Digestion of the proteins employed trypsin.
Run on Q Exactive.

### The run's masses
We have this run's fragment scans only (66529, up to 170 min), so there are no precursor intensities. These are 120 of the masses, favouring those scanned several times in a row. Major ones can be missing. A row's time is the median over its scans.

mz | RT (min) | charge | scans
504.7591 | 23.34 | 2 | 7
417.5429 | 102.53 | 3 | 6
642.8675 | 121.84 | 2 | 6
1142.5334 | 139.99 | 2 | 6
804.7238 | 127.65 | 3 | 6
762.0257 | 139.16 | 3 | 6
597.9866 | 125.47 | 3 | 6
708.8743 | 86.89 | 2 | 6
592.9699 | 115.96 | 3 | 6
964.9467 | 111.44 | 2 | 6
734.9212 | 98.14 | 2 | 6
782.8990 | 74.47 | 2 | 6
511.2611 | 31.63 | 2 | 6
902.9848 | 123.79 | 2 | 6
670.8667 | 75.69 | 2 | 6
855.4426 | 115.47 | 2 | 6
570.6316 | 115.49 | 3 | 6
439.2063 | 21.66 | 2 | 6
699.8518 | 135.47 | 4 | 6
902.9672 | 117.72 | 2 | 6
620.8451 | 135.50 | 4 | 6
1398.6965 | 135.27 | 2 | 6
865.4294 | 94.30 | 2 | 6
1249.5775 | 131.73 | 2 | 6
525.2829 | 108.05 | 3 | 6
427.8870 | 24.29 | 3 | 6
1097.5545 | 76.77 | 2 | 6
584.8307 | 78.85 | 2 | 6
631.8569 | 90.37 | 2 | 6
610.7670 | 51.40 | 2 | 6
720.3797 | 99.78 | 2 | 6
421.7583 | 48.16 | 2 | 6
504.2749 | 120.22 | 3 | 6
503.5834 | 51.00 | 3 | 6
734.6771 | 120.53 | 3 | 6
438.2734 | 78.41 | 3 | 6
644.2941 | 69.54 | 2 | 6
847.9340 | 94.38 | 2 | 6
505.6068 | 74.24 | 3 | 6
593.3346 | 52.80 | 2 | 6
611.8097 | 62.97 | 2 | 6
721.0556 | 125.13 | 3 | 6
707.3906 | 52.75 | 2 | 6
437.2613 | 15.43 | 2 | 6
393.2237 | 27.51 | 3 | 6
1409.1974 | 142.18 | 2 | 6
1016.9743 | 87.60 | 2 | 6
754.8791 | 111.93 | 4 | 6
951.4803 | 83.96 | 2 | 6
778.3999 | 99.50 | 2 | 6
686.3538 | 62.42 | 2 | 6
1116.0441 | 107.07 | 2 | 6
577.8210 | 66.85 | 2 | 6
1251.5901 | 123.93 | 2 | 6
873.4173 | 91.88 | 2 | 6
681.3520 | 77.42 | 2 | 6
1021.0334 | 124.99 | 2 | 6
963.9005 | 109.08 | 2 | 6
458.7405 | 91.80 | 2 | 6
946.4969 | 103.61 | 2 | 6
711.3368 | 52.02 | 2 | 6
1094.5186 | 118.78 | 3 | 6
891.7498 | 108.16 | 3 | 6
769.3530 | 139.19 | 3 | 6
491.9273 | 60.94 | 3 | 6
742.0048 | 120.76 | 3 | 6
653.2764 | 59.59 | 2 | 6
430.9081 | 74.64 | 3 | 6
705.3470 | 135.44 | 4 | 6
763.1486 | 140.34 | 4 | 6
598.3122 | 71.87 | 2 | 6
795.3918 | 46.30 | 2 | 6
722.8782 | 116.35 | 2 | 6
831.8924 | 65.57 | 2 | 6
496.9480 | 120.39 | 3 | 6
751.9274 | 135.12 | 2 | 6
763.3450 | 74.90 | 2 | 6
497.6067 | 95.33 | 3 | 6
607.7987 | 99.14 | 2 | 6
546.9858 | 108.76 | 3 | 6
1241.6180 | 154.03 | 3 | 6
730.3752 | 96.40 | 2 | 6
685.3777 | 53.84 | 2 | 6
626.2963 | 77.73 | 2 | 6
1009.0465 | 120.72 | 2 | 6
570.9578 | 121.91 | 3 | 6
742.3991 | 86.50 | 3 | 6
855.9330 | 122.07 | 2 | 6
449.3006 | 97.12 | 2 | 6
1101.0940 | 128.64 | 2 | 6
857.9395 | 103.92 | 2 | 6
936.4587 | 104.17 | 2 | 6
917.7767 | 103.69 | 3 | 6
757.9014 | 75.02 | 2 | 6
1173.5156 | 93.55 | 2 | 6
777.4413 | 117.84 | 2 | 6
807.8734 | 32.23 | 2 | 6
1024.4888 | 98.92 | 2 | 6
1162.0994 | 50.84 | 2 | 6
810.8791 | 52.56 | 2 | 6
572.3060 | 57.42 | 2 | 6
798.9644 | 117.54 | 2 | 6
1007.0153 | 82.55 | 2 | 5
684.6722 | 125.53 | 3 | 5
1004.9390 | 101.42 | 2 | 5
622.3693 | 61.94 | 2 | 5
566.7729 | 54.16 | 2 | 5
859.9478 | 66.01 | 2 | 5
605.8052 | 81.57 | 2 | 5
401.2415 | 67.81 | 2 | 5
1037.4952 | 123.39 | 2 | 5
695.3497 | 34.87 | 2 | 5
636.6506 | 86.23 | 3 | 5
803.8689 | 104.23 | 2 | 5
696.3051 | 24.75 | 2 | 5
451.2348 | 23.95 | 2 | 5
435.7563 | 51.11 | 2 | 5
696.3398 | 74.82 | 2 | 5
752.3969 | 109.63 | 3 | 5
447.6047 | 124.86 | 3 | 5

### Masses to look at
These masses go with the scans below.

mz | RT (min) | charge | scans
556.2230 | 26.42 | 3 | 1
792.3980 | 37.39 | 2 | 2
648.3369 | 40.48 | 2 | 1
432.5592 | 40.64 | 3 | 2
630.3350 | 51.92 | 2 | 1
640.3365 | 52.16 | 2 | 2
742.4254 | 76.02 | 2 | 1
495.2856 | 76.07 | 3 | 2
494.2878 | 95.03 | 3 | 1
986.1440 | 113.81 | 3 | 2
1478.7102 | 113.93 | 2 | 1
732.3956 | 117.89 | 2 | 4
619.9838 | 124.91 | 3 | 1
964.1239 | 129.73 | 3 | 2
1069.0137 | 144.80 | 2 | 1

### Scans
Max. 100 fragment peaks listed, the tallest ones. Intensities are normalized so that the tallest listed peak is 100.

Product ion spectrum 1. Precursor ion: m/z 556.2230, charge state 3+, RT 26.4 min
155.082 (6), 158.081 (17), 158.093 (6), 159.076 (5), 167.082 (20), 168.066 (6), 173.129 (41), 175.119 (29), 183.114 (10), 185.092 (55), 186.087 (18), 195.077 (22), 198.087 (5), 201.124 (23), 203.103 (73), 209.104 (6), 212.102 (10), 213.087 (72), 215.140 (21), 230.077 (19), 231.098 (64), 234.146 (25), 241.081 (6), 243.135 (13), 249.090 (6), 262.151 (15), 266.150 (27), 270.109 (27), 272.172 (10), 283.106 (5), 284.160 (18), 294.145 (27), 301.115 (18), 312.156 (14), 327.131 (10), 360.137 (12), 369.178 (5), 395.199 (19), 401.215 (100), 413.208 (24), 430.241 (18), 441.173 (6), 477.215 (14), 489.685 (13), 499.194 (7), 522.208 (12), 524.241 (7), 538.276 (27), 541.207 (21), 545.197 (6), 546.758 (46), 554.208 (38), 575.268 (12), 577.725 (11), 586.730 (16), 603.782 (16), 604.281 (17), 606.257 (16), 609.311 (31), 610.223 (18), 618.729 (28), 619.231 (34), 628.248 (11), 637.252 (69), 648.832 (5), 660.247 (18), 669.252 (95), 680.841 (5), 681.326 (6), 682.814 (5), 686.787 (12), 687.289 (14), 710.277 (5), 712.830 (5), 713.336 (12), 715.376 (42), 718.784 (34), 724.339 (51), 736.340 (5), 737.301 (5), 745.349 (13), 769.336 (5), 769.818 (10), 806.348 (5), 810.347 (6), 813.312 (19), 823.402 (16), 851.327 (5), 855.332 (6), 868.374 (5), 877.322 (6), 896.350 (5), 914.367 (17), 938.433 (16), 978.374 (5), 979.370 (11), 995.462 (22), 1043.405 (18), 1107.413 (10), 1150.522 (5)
Suggested sequence: ETVTAETDQEC[+57.0215]M[+15.9949]SK and a sodium ion in place of a proton (+21.982 Da), position not fixed by the fragments [toss-up]
Fragment matches: a2 203.103 | b2-H2O 213.087 | b2 231.098 | y2 234.146 | b3-H2O 312.156 | b4-H2O 413.208 | y4-CH4SO 477.215 | y4 541.207 | y10-CH4SO^2 586.730 | y5-CH4SO 606.257 | y10-NH3^2 610.223 | y10^2 618.729 | y10^2 13C 619.231 | y11-CH4SO^2 637.252 | y11-H2O^2 660.247 | y11^2 669.252 | y12-CH4SO^2 686.787 | y12-CH4SO^2 13C 687.289 | y12-NH3^2 710.277 | y12^2 718.784

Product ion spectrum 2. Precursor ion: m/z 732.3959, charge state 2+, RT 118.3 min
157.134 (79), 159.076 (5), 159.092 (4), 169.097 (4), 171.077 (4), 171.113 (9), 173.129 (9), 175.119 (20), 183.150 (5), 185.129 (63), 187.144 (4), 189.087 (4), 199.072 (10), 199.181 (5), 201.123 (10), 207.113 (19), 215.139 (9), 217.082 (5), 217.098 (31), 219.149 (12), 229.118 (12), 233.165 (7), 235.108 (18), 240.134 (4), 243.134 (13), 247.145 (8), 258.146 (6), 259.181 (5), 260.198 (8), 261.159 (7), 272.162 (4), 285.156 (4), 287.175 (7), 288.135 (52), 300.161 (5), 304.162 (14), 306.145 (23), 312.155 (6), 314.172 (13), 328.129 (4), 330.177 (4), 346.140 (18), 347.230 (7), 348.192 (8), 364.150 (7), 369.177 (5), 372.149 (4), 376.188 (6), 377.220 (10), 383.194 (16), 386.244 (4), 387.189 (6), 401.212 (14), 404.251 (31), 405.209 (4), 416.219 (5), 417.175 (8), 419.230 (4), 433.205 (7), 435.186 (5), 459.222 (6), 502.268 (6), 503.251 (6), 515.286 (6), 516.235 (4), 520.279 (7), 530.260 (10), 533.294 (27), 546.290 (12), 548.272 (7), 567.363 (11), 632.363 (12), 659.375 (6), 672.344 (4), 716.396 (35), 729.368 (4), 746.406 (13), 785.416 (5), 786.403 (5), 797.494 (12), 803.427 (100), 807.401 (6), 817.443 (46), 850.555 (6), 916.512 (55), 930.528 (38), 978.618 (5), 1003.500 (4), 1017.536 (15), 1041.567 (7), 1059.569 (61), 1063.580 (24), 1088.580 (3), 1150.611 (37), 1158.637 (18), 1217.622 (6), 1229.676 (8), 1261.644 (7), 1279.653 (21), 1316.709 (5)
Suggested sequence: FSAVELTGIIEER [near certain]
Fragment matches: y1 175.119 | a2 207.113 | b2-H2O 217.098 | b2 235.108 | int SAV-H2O 240.134 | int SAV 258.146 | int LTG 272.162 | b3-H2O 288.135 | y2 304.162 | b3 306.145 | int SAVE 387.189 | y3 433.205 | y4 546.290 | y5 659.375 | y6 716.396 | y7 817.443 | y8 930.528 | y9-H2O 1041.567 | y9 1059.569 | y10 1158.637 | y11 1229.676 | y12 1316.709

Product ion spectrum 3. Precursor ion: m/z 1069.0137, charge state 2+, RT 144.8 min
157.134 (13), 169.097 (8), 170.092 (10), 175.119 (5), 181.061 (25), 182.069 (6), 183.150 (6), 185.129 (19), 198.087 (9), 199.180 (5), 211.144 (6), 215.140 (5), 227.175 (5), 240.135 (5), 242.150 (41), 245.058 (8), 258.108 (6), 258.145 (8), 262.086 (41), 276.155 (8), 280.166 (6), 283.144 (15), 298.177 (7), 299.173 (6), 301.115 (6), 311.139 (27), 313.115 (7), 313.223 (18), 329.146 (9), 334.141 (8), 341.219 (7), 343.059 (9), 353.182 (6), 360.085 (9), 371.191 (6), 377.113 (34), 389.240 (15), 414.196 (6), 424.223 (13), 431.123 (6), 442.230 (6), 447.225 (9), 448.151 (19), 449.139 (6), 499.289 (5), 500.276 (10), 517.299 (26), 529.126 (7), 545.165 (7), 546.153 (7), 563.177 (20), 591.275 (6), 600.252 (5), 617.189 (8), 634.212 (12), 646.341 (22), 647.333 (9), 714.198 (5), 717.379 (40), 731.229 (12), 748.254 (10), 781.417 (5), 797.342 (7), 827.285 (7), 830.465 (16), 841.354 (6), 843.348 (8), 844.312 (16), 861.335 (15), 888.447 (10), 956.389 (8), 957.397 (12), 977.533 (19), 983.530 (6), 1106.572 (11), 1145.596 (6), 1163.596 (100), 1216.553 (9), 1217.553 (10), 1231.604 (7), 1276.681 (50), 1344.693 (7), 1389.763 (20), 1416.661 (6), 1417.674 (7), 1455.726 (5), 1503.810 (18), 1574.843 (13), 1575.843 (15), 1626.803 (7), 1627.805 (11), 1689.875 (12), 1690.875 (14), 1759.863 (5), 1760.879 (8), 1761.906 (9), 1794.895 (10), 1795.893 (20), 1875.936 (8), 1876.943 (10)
Suggested sequence: NM[+15.9949]DADANLIGEFIAEQLEK [near certain]
Fragment matches: int IA-CO 157.134 | int IA 185.129 | b2-CH4SO 198.087 | int LI-CO 199.180 | int LI 227.175 | int QL 242.150 | b2-NH3 245.058 | int EQ 258.108 | y2-H2O 258.145 | b2 262.086 | y2 276.155 | int ANL 299.173 | int DAN 301.115 | b3-CH4SO 313.115 | int AEQ 329.146 | int GEF 334.141 | int NLI 341.219 | int EQL-H2O 353.182 | b3-NH3 360.085 | int EQL 371.191 | b3 377.113 | y3 389.240 | int DANL 414.196 | b4-NH3 431.123 | int IAEQ 442.230 | int IGEF 447.225 | b4 448.151 | y4-H2O 499.289 | y4-NH3 500.276 | y4 517.299 | b5-H2O 545.165 | b5-NH3 546.153 | b5 563.177 | b6-NH3 617.189 | b6 634.212 | y5 646.341 | y6 717.379 | b7-NH3 731.229 | b7 748.254 | b8-CH4SO 797.342 | y7 830.465 | b8-NH3 844.312 | b8 861.335 | b9-NH3 957.397 | y8 977.533 | y9 1106.572 | y10 1163.596 | y11 1276.681 | y12 1389.763 | y13 1503.810 | y14 1574.843 | y14 13C 1575.843 | y15 1689.875 | y15 13C 1690.875 | y17 1875.936 | y17 13C 1876.943

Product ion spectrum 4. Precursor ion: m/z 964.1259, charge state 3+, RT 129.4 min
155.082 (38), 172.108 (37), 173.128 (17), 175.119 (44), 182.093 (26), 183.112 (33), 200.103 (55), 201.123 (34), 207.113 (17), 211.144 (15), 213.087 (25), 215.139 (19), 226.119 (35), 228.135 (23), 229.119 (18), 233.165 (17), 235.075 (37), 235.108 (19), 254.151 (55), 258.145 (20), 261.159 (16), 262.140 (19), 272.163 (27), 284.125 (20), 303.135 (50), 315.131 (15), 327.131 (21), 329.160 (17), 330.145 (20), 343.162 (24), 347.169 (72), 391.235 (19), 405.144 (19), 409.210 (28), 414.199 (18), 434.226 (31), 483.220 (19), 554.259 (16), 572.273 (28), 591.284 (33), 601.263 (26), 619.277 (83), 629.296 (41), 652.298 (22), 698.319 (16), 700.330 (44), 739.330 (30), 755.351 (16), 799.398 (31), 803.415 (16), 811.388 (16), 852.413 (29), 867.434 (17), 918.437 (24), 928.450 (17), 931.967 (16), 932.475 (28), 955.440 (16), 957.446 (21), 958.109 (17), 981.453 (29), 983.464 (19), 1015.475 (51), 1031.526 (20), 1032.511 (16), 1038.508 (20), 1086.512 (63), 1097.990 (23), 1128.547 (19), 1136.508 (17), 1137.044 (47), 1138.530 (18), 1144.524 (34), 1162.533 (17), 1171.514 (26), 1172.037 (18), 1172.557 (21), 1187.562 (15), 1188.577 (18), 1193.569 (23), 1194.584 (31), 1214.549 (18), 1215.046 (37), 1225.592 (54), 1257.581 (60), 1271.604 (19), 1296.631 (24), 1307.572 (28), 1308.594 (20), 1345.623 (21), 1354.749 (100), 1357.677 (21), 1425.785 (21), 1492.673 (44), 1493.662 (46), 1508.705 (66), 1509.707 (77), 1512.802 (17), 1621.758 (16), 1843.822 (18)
Suggested sequence: AVNAC[+57.0215]ITPVC[+57.0215]AM[+15.9949]EGC[+57.0215]HVVTVEGIGNSK isolated at M+1 [long shot] / C[+57.0215]LFDRNSSDVSEEHAQRLDLDLNR isolated at M+1 [long shot]
The evidence is split between these peptides.
Fragment matches, taking the likeliest candidate: b6 629.296 | y8 803.415 | p-NH3^3 958.109 | b10 1086.512 | y22^2 1187.562 | b24^2 1271.604

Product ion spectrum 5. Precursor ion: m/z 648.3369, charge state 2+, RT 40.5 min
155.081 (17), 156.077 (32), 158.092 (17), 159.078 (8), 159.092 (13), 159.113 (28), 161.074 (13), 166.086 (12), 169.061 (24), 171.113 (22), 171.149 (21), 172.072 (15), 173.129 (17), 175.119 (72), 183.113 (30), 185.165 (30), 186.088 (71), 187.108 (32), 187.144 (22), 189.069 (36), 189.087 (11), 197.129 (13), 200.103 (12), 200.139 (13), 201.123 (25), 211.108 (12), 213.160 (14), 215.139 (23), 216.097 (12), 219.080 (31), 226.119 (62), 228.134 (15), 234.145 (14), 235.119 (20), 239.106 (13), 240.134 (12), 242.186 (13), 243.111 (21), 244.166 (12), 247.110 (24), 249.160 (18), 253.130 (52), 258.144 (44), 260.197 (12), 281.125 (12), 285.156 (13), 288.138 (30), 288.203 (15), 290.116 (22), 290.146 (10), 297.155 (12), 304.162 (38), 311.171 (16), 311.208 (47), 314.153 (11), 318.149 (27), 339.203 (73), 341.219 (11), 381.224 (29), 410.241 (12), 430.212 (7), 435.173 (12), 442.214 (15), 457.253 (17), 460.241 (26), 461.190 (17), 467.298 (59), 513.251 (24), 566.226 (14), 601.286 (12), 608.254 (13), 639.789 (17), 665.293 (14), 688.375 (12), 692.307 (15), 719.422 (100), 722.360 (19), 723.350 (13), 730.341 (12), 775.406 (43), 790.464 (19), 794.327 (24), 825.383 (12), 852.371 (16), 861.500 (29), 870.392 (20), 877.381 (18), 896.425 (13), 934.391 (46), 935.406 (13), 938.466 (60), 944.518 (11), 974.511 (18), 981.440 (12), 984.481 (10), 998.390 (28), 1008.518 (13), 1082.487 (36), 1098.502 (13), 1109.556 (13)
Suggested sequence: GMVM[+15.9949]AAPGAIKPH [near certain]
Fragment matches: y1 156.077 | a2 161.074 | b2 189.069 | y2-H2O 235.119 | y2 253.130 | b3 288.138 | y3 381.224 | b4 435.173 | b5-CH4SO 442.214 | b6-CH4SO 513.251 | y7 719.422 | y8 790.464 | y9 861.500

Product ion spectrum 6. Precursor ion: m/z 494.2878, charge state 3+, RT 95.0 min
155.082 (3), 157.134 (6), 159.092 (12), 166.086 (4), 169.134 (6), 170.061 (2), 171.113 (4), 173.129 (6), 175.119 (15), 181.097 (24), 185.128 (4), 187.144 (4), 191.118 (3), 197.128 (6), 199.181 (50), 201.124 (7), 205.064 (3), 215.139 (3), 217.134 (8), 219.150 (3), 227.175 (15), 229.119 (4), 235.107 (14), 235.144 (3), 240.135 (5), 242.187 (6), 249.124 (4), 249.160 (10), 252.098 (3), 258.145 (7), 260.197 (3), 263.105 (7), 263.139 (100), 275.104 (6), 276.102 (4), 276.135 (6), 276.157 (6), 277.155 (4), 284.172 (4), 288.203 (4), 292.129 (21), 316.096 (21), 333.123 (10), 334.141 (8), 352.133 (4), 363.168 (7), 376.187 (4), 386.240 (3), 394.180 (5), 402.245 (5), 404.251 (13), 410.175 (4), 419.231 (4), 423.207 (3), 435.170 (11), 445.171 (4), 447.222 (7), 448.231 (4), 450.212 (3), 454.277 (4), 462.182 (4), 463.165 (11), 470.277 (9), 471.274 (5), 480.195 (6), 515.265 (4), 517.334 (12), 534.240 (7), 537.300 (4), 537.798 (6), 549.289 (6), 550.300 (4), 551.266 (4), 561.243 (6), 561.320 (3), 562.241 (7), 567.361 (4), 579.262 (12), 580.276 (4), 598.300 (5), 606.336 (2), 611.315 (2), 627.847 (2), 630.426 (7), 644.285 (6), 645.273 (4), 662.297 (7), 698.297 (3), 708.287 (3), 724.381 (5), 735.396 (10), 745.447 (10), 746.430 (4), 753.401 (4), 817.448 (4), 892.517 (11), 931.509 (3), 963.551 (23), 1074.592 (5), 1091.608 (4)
Suggested sequence: IIYQAFDIIKEK [near certain]
Fragment matches: a2 199.181 | b2 227.175 | y2-H2O 258.145 | y2 276.157 | int AFD 334.141 | int YQA 363.168 | int FDI 376.187 | y3-H2O 386.240 | y3 404.251 | int AFDI 447.222 | y4 517.334 | y9-H2O^2 537.300 | y9-NH3^2 537.798 | y10^2 627.847 | y5 630.426 | y6 745.447 | y7 892.517 | y8 963.551 | y9-NH3 1074.592 | y9 1091.608

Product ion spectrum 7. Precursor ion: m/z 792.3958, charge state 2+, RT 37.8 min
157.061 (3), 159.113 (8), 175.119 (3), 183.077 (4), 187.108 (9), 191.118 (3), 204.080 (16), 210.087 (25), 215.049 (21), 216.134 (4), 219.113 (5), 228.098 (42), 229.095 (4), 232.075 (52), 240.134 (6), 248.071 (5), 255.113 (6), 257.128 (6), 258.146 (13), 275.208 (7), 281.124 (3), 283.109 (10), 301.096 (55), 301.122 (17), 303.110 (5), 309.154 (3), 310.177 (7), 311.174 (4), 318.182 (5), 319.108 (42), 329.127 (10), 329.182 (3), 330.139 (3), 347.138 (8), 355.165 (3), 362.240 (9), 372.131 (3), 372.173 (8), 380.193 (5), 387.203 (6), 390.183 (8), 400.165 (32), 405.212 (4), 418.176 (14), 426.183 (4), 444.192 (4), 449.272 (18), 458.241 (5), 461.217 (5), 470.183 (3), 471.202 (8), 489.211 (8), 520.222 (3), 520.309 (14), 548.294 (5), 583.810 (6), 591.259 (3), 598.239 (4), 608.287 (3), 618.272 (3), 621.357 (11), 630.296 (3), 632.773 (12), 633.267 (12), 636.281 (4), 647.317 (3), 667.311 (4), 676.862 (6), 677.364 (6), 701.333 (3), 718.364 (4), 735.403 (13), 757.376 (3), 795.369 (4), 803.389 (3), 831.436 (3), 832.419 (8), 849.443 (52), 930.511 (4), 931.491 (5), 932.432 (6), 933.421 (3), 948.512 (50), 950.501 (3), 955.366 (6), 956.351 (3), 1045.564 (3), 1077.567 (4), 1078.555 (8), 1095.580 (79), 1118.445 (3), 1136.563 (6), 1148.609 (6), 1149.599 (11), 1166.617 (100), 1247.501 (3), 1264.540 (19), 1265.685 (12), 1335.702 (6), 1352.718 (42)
Suggested sequence: AC[+57.0215]SVAFVNNTASSKK [near certain]
Fragment matches: int SV-CO 159.113 | int SV 187.108 | int AF-CO 191.118 | a2 204.080 | int SK 216.134 | int AF 219.113 | int NN 229.095 | b2 232.075 | int SVA-H2O 240.134 | int C[+57.0215]S 248.071 | int SVA 258.146 | y2 275.208 | b3-H2O 301.096 | int VAF 318.182 | b3 319.108 | int C[+57.0215]SV-H2O 329.127 | int NNT 330.139 | int C[+57.0215]SV 347.138 | y3 362.240 | a4 390.183 | b4-H2O 400.165 | int SVAF 405.212 | b4 418.176 | y4 449.272 | a5 461.217 | b5-H2O 471.202 | b5 489.211 | y5 520.309 | y10^2 548.294 | y11^2 583.810 | a6 608.287 | b6-H2O 618.272 | y6 621.357 | b6 636.281 | y13^2 676.862 | y13^2 13C 677.364 | y7 735.403 | y8-H2O 831.436 | y8-NH3 832.419 | y8 849.443 | y9-NH3 931.491 | y9 948.512 | y10-H2O 1077.567 | y10-NH3 1078.555 | y10 1095.580 | y11-H2O 1148.609 | y11-NH3 1149.599 | y11 1166.617 | y12 1265.685 | y13-NH3 1335.702 | y13 1352.718

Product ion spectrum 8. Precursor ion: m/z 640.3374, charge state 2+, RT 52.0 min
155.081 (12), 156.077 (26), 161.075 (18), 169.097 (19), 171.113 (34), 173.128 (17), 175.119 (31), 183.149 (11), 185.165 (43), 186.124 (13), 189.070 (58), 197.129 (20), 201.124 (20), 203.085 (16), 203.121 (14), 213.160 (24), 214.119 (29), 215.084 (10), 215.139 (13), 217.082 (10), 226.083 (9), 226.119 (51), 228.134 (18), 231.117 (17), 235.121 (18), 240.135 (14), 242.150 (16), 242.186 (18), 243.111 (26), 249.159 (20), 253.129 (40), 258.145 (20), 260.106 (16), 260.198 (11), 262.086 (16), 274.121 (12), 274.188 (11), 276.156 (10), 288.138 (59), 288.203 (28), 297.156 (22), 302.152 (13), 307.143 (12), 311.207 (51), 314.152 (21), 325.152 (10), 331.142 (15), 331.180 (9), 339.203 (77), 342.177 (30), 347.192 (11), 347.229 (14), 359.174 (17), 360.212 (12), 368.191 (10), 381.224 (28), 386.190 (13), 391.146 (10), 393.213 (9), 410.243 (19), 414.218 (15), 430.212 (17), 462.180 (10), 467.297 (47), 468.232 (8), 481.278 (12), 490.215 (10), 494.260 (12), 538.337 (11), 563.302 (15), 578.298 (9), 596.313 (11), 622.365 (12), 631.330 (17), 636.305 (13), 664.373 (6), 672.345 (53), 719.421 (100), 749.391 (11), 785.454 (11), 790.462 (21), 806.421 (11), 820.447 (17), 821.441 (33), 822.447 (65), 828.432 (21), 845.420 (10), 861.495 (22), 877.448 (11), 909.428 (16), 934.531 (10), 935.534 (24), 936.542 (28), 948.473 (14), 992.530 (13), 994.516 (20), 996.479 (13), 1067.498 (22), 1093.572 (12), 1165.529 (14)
Compared with scan 5, the neutral mass is about 16.00 Da lighter. The peaks in common include that scan's b2, b3, y1, y2, y3, y7, y8 and y9.
Suggested sequence: GMVMAAPGAIKPH [near certain]
Fragment matches: y1 156.077 | a2 161.075 | b2 189.070 | int APG 226.119 | y2-H2O 235.121 | int AAP 240.135 | int GAI 242.150 | y2 253.129 | int MAA 274.121 | b3 288.138 | int AAPG 297.156 | int VMA 302.152 | int PGAI 339.203 | y7^2 360.212 | y3 381.224 | int PGAIK 467.297 | b5 490.215 | y6 622.365 | p-H2O^2 631.330 | y7 719.421 | y8 790.462 | y9 861.495 | y10 992.530

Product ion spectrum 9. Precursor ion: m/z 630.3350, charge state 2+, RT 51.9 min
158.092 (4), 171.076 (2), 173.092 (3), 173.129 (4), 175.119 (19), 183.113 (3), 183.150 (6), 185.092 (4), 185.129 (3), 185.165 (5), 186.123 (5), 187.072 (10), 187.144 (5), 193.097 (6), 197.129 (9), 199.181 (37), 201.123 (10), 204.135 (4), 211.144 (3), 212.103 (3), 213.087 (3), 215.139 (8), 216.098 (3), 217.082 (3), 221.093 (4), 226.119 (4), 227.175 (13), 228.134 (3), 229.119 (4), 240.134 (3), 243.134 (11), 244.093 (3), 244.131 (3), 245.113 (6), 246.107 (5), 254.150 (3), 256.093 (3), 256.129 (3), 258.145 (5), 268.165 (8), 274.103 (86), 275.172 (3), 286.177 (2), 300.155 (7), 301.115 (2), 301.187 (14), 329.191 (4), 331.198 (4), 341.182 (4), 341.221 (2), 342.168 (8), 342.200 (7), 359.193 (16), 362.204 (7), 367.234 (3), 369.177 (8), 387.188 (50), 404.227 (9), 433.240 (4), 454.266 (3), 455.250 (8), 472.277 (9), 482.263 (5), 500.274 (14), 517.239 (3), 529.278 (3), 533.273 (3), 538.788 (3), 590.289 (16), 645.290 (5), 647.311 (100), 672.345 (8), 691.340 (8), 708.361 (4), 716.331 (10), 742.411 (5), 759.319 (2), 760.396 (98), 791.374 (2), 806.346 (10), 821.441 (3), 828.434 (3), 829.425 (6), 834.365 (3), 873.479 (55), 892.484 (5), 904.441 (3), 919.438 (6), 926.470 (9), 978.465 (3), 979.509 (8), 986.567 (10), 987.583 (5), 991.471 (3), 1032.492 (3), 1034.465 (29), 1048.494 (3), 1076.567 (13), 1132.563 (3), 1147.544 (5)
Suggested sequence: SGEIILGGETQR [near certain]
Fragment matches: y1-NH3 158.092 | y1 175.119 | int GE 187.072 | int II-CO 199.181 | int EI-CO 215.139 | int II 227.175 | int LGG 228.134 | int EI 243.134 | int GGE 244.093 | a3 246.107 | b3-H2O 256.093 | b3 274.103 | int GEI 300.155 | int ILGG 341.221 | a4 359.193 | b4-H2O 369.177 | b4 387.188 | y3 404.227 | a5 472.277 | b5-H2O 482.263 | b5 500.274 | y4 533.273 | y5 590.289 | y6 647.311 | y7 760.396 | y8 873.479 | y9 986.567

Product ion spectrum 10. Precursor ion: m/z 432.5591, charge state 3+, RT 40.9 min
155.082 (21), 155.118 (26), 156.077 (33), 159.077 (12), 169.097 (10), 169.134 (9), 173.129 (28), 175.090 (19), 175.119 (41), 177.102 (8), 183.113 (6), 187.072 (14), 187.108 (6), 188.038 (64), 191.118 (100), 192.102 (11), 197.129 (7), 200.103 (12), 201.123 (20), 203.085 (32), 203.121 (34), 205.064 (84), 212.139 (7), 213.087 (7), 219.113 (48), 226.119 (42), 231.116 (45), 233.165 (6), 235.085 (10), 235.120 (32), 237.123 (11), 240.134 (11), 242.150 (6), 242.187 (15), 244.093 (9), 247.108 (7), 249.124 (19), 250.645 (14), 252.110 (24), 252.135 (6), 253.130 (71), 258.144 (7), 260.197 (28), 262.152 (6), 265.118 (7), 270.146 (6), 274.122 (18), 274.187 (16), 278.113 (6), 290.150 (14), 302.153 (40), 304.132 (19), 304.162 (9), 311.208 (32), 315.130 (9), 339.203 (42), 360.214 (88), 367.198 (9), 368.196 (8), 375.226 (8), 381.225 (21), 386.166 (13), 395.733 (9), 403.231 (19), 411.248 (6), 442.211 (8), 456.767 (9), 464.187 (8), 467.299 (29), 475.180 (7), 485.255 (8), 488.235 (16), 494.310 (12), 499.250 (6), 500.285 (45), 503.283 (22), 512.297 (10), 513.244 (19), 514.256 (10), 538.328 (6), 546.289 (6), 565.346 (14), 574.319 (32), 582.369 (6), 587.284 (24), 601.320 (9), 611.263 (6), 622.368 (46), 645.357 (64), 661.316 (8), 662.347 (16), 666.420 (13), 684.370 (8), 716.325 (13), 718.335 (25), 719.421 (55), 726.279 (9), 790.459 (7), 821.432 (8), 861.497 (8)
Same neutral mass as scan 5, in a different charge state and at about the same time. A modification may sit on another residue here, which would move the fragments between the two sites. The peaks in common include that scan's y1, y2, y3, y7, y8 and y9.
Suggested sequence: GM[+15.9949]VMAAPGAIKPH [near certain]
Fragment matches: y1 156.077 | y3^2 191.118 | b2 205.064 | int APG 226.119 | y2-H2O 235.120 | b3-CH4SO 240.134 | int GAI 242.150 | y2 253.130 | int MAA 274.122 | int VMA 302.153 | b3 304.132 | int PGAI 339.203 | y7^2 360.214 | y3 381.225 | y8^2 395.733 | b5-CH4SO 442.211 | int PGAIK 467.299 | y4 494.310 | y5 565.346 | y6 622.368 | y7 719.421 | y8 790.459 | y9 861.497

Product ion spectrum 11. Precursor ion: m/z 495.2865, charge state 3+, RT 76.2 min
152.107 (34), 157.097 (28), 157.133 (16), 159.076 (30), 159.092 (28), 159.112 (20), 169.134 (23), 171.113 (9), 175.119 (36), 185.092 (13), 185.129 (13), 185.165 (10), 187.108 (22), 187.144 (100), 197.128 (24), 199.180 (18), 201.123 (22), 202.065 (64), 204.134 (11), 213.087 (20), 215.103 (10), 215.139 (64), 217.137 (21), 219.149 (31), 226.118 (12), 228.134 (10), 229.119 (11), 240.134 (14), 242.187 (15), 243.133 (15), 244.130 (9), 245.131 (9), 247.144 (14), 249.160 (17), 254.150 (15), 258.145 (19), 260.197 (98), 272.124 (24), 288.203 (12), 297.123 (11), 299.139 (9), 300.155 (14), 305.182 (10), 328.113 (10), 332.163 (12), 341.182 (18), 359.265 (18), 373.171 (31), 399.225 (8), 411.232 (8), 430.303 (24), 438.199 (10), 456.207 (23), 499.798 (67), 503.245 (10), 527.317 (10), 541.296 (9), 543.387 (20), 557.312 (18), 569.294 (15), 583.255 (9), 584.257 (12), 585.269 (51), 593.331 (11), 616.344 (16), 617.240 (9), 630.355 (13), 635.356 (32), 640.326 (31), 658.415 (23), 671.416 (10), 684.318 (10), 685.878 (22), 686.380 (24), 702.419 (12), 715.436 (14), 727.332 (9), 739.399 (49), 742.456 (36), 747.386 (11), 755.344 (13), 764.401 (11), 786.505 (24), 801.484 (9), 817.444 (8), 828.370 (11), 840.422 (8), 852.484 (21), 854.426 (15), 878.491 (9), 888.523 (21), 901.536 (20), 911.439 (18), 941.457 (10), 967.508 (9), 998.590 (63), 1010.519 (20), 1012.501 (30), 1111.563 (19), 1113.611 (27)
Suggested sequence: LTGVDPDKDIAVLK [near certain]
Fragment matches: a2 187.144 | b2-H2O 197.128 | b2 215.139 | int TGV-H2O 240.134 | y2-H2O 242.187 | b3-H2O 254.150 | int TGV 258.145 | y2 260.197 | int GVD 272.124 | int DIA 300.155 | int DPD 328.113 | int PDK 341.182 | y3 359.265 | int TGVD 373.171 | int DIAV 399.225 | y4 430.303 | int DPDK 456.207 | y9^2 499.798 | y5 543.387 | y10^2 557.312 | int PDKDI 569.294 | y12^2 635.356 | int PDKDIA 640.326 | y6 658.415 | y13^2 685.878 | y13^2 13C 686.380 | y7 786.505 | y8 901.536 | b9 941.457 | y9 998.590 | y10 1113.611

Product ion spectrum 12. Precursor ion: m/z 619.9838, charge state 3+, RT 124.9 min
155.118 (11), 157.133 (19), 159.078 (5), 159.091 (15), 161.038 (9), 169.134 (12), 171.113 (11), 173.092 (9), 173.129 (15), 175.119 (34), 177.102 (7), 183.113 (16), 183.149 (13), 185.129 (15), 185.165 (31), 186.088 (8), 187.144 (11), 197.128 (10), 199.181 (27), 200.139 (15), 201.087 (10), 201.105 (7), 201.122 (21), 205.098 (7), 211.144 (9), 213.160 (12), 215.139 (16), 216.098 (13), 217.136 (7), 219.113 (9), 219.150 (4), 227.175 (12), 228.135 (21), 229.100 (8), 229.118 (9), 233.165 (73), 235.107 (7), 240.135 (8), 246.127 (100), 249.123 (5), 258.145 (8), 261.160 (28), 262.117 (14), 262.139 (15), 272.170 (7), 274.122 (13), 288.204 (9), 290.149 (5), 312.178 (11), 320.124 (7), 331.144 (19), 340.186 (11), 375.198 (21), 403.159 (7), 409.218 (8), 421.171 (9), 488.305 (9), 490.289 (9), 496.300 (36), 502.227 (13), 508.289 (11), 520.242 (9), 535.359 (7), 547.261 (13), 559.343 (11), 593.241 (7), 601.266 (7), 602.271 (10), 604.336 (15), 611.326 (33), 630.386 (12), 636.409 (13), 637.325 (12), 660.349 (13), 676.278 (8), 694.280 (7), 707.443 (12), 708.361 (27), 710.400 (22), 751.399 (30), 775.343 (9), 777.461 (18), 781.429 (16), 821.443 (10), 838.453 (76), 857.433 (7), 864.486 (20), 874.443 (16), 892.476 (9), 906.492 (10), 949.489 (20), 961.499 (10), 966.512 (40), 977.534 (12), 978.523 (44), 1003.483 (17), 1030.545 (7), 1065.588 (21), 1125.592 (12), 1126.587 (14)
Suggested sequence: C[+57.0215]IGFDTVVQGAVDAIHR [near certain]
Fragment matches: y1 175.119 | int GAV 228.135 | a2 246.127 | b2 274.122 | y2 312.178 | int GFD 320.124 | b3 331.144 | int GFDT 421.171 | y4 496.300 | b5 593.241 | y5 611.326 | b6-H2O 676.278 | b6 694.280 | y6 710.400 | b7-H2O 775.343 | y7 781.429 | y8 838.453 | y9-NH3 949.489 | y9 966.512 | y10 1065.588

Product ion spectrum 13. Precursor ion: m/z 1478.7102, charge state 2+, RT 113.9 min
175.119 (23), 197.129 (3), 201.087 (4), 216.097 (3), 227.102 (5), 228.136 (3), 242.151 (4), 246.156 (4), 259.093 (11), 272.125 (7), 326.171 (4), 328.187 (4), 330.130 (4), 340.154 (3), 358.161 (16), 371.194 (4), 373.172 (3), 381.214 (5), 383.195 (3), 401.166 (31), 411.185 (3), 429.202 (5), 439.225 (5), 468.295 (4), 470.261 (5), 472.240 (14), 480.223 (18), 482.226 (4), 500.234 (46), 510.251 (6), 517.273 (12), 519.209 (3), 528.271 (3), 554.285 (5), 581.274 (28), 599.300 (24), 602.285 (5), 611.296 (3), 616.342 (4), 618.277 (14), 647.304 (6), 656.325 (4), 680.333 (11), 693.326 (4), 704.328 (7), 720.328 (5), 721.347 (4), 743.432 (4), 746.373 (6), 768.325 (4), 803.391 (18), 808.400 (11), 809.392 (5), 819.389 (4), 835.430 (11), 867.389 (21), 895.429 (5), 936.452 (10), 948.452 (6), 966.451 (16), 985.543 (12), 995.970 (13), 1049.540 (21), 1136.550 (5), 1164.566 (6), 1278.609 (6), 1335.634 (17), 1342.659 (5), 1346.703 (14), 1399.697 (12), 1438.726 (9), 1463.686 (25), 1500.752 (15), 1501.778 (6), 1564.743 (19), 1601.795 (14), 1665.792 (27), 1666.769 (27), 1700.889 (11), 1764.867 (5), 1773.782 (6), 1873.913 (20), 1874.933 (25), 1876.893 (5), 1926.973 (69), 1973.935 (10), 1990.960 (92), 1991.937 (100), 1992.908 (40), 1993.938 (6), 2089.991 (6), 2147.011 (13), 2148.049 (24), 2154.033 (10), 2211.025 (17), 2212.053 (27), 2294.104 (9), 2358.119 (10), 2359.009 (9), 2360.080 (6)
Suggested sequence: AAEEVVFGYPEVTTGAGNDLQQVTSM[+15.9949]AR [near certain]
Fragment matches: y1 175.119 | int AE 201.087 | int PE 227.102 | int QV 228.136 | int LQ 242.151 | y2 246.156 | int EE 259.093 | b3 272.125 | int PEV 326.171 | int EVV 328.187 | int AEE 330.130 | int EEV 358.161 | a4 373.172 | b4 401.166 | a5 472.240 | y4 480.223 | b5-H2O 482.226 | b5 500.234 | y5-CH4SO 517.273 | y5 581.274 | b6 599.300 | y6-CH4SO 616.342 | y6 680.333 | b7 746.373 | b8 803.391 | y7 808.400 | y8 936.452 | b9-H2O 948.452 | b9 966.451 | y9-CH4SO 985.543 | y19^2 995.970 | y9 1049.540 | y10 1164.566 | y11 1278.609 | y12 1335.634 | y14-CH4SO 1399.697 | y14 1463.686 | y15 1564.743 | y16-CH4SO 1601.795 | y16 1665.792 | y17 1764.867 | y18-NH3 1876.893 | y19-NH3 1973.935 | y19 1990.960 | y20 2154.033 | y21 2211.025 | y22-CH4SO 2294.104 | y22 2358.119

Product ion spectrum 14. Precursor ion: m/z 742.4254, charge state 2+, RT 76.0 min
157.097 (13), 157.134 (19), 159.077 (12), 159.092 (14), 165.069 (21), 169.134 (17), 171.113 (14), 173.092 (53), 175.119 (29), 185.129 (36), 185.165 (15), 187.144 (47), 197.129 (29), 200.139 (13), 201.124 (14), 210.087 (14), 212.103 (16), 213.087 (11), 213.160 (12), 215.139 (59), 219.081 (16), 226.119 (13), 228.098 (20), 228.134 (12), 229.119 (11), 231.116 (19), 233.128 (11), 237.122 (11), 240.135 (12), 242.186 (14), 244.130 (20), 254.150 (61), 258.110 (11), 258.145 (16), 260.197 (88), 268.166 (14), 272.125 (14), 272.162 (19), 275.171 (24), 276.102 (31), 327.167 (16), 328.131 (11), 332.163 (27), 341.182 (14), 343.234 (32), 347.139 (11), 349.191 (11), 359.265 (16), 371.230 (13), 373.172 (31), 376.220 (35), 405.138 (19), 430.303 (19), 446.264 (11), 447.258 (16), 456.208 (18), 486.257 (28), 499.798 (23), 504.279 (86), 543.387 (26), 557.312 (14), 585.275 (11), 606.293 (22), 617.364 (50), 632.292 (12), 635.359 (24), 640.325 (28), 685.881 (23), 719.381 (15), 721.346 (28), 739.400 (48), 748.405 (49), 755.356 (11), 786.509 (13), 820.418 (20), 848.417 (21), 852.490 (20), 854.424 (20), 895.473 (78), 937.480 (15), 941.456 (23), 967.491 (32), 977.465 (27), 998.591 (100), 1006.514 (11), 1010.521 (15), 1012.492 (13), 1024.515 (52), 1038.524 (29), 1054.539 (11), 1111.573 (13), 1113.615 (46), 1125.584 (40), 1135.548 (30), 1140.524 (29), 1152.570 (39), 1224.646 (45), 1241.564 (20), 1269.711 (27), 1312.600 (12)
The same neutral mass as scan 11, in a different charge state and at about the same time. Recurring here: that scan's y5, y7, y9, y9^2, y10, y10^2, y12^2 and y13^2.
Suggested sequence: LTGVDPDKDIAVLK [near certain]
Fragment matches: a2 187.144 | b2-H2O 197.129 | b2 215.139 | int TGV-H2O 240.135 | y2-H2O 242.186 | b3-H2O 254.150 | int TGV 258.145 | y2 260.197 | int GVD 272.125 | b3 272.162 | int PDK 341.182 | a4 343.234 | y3 359.265 | b4 371.230 | int TGVD 373.172 | y4 430.303 | int DPDK 456.208 | b5 486.257 | y9^2 499.798 | y5 543.387 | y10^2 557.312 | y12^2 635.359 | y13^2 685.881 | y7 786.509 | b9 941.456 | y9 998.591 | b10 1054.539 | y10 1113.615 | b11 1125.584 | b12 1224.646 | y12 1269.711

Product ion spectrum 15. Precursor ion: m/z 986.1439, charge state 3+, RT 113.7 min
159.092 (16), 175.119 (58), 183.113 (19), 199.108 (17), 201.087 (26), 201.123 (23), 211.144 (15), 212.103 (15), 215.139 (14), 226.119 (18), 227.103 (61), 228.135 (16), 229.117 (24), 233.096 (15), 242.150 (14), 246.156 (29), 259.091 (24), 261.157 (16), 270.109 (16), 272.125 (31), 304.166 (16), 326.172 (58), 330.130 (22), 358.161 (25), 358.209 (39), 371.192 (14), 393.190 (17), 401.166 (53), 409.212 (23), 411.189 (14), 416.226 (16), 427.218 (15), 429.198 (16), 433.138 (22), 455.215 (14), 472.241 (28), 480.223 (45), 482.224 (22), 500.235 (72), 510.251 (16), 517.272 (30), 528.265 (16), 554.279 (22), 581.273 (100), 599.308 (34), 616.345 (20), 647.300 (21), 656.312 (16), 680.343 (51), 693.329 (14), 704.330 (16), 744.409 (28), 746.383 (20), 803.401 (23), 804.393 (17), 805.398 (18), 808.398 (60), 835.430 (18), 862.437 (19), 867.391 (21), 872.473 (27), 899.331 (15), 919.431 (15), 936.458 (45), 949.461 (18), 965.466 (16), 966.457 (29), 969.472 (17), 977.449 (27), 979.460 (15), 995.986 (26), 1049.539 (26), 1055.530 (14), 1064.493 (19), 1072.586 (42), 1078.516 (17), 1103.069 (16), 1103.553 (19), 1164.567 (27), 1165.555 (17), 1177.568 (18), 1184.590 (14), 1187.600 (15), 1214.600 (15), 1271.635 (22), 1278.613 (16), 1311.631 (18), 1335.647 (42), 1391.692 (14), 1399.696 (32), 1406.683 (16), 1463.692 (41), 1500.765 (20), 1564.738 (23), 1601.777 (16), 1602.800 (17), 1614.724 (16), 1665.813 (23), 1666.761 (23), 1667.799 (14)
Same neutral mass as scan 13, at another charge and at about the same time. Recurring here: that scan's y8, y9, y10, y11, y12, y14, y15 and y19^2.
Suggested sequence: AAEEVVFGYPEVTTGAGNDLQQVTSM[+15.9949]AR [near certain]
Fragment matches: y1 175.119 | y2 246.156 | b3 272.125 | int VFG 304.166 | int PEV 326.172 | int AEE 330.130 | int EEV 358.161 | y3 393.190 | b4 401.166 | y4-CH4SO 416.226 | int PEVT 427.218 | int AEEV 429.198 | a5 472.241 | y4 480.223 | b5-H2O 482.224 | b5 500.235 | y5-CH4SO 517.272 | int PEVTT 528.265 | y5 581.273 | b6 599.308 | y6-CH4SO 616.345 | y6 680.343 | b7 746.383 | b8 803.401 | y7 808.398 | y8-NH3 919.431 | y8 936.458 | b9 966.457 | y19^2 995.986 | y9 1049.539 | y10 1164.567 | y12-CH4SO 1271.635 | y11 1278.613 | y12 1335.647 | y14-CH4SO 1399.696 | y13 1406.683 | y14 1463.692 | y15 1564.738

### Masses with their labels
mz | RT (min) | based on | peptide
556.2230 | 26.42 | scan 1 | ETVTAETDQEC[+57.0215]M[+15.9949]SK with a sodium ion in place of a proton (+21.982 Da); the site is not settled (only a guess)
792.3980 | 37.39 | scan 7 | AC[+57.0215]SVAFVNNTASSKK
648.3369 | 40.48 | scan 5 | GMVM[+15.9949]AAPGAIKPH
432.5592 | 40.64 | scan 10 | GM[+15.9949]VMAAPGAIKPH
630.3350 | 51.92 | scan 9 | SGEIILGGETQR
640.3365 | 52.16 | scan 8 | GMVMAAPGAIKPH
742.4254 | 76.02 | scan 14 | LTGVDPDKDIAVLK
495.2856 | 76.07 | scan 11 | LTGVDPDKDIAVLK
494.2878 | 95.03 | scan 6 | IIYQAFDIIKEK
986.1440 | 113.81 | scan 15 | AAEEVVFGYPEVTTGAGNDLQQVTSM[+15.9949]AR
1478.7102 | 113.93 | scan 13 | AAEEVVFGYPEVTTGAGNDLQQVTSM[+15.9949]AR
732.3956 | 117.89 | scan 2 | FSAVELTGIIEER
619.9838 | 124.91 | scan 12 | C[+57.0215]IGFDTVVQGAVDAIHR
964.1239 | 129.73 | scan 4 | AVNAC[+57.0215]ITPVC[+57.0215]AM[+15.9949]EGC[+57.0215]HVVTVEGIGNSK isolated at M+1 (only a guess)
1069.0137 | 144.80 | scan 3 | NM[+15.9949]DADANLIGEFIAEQLEK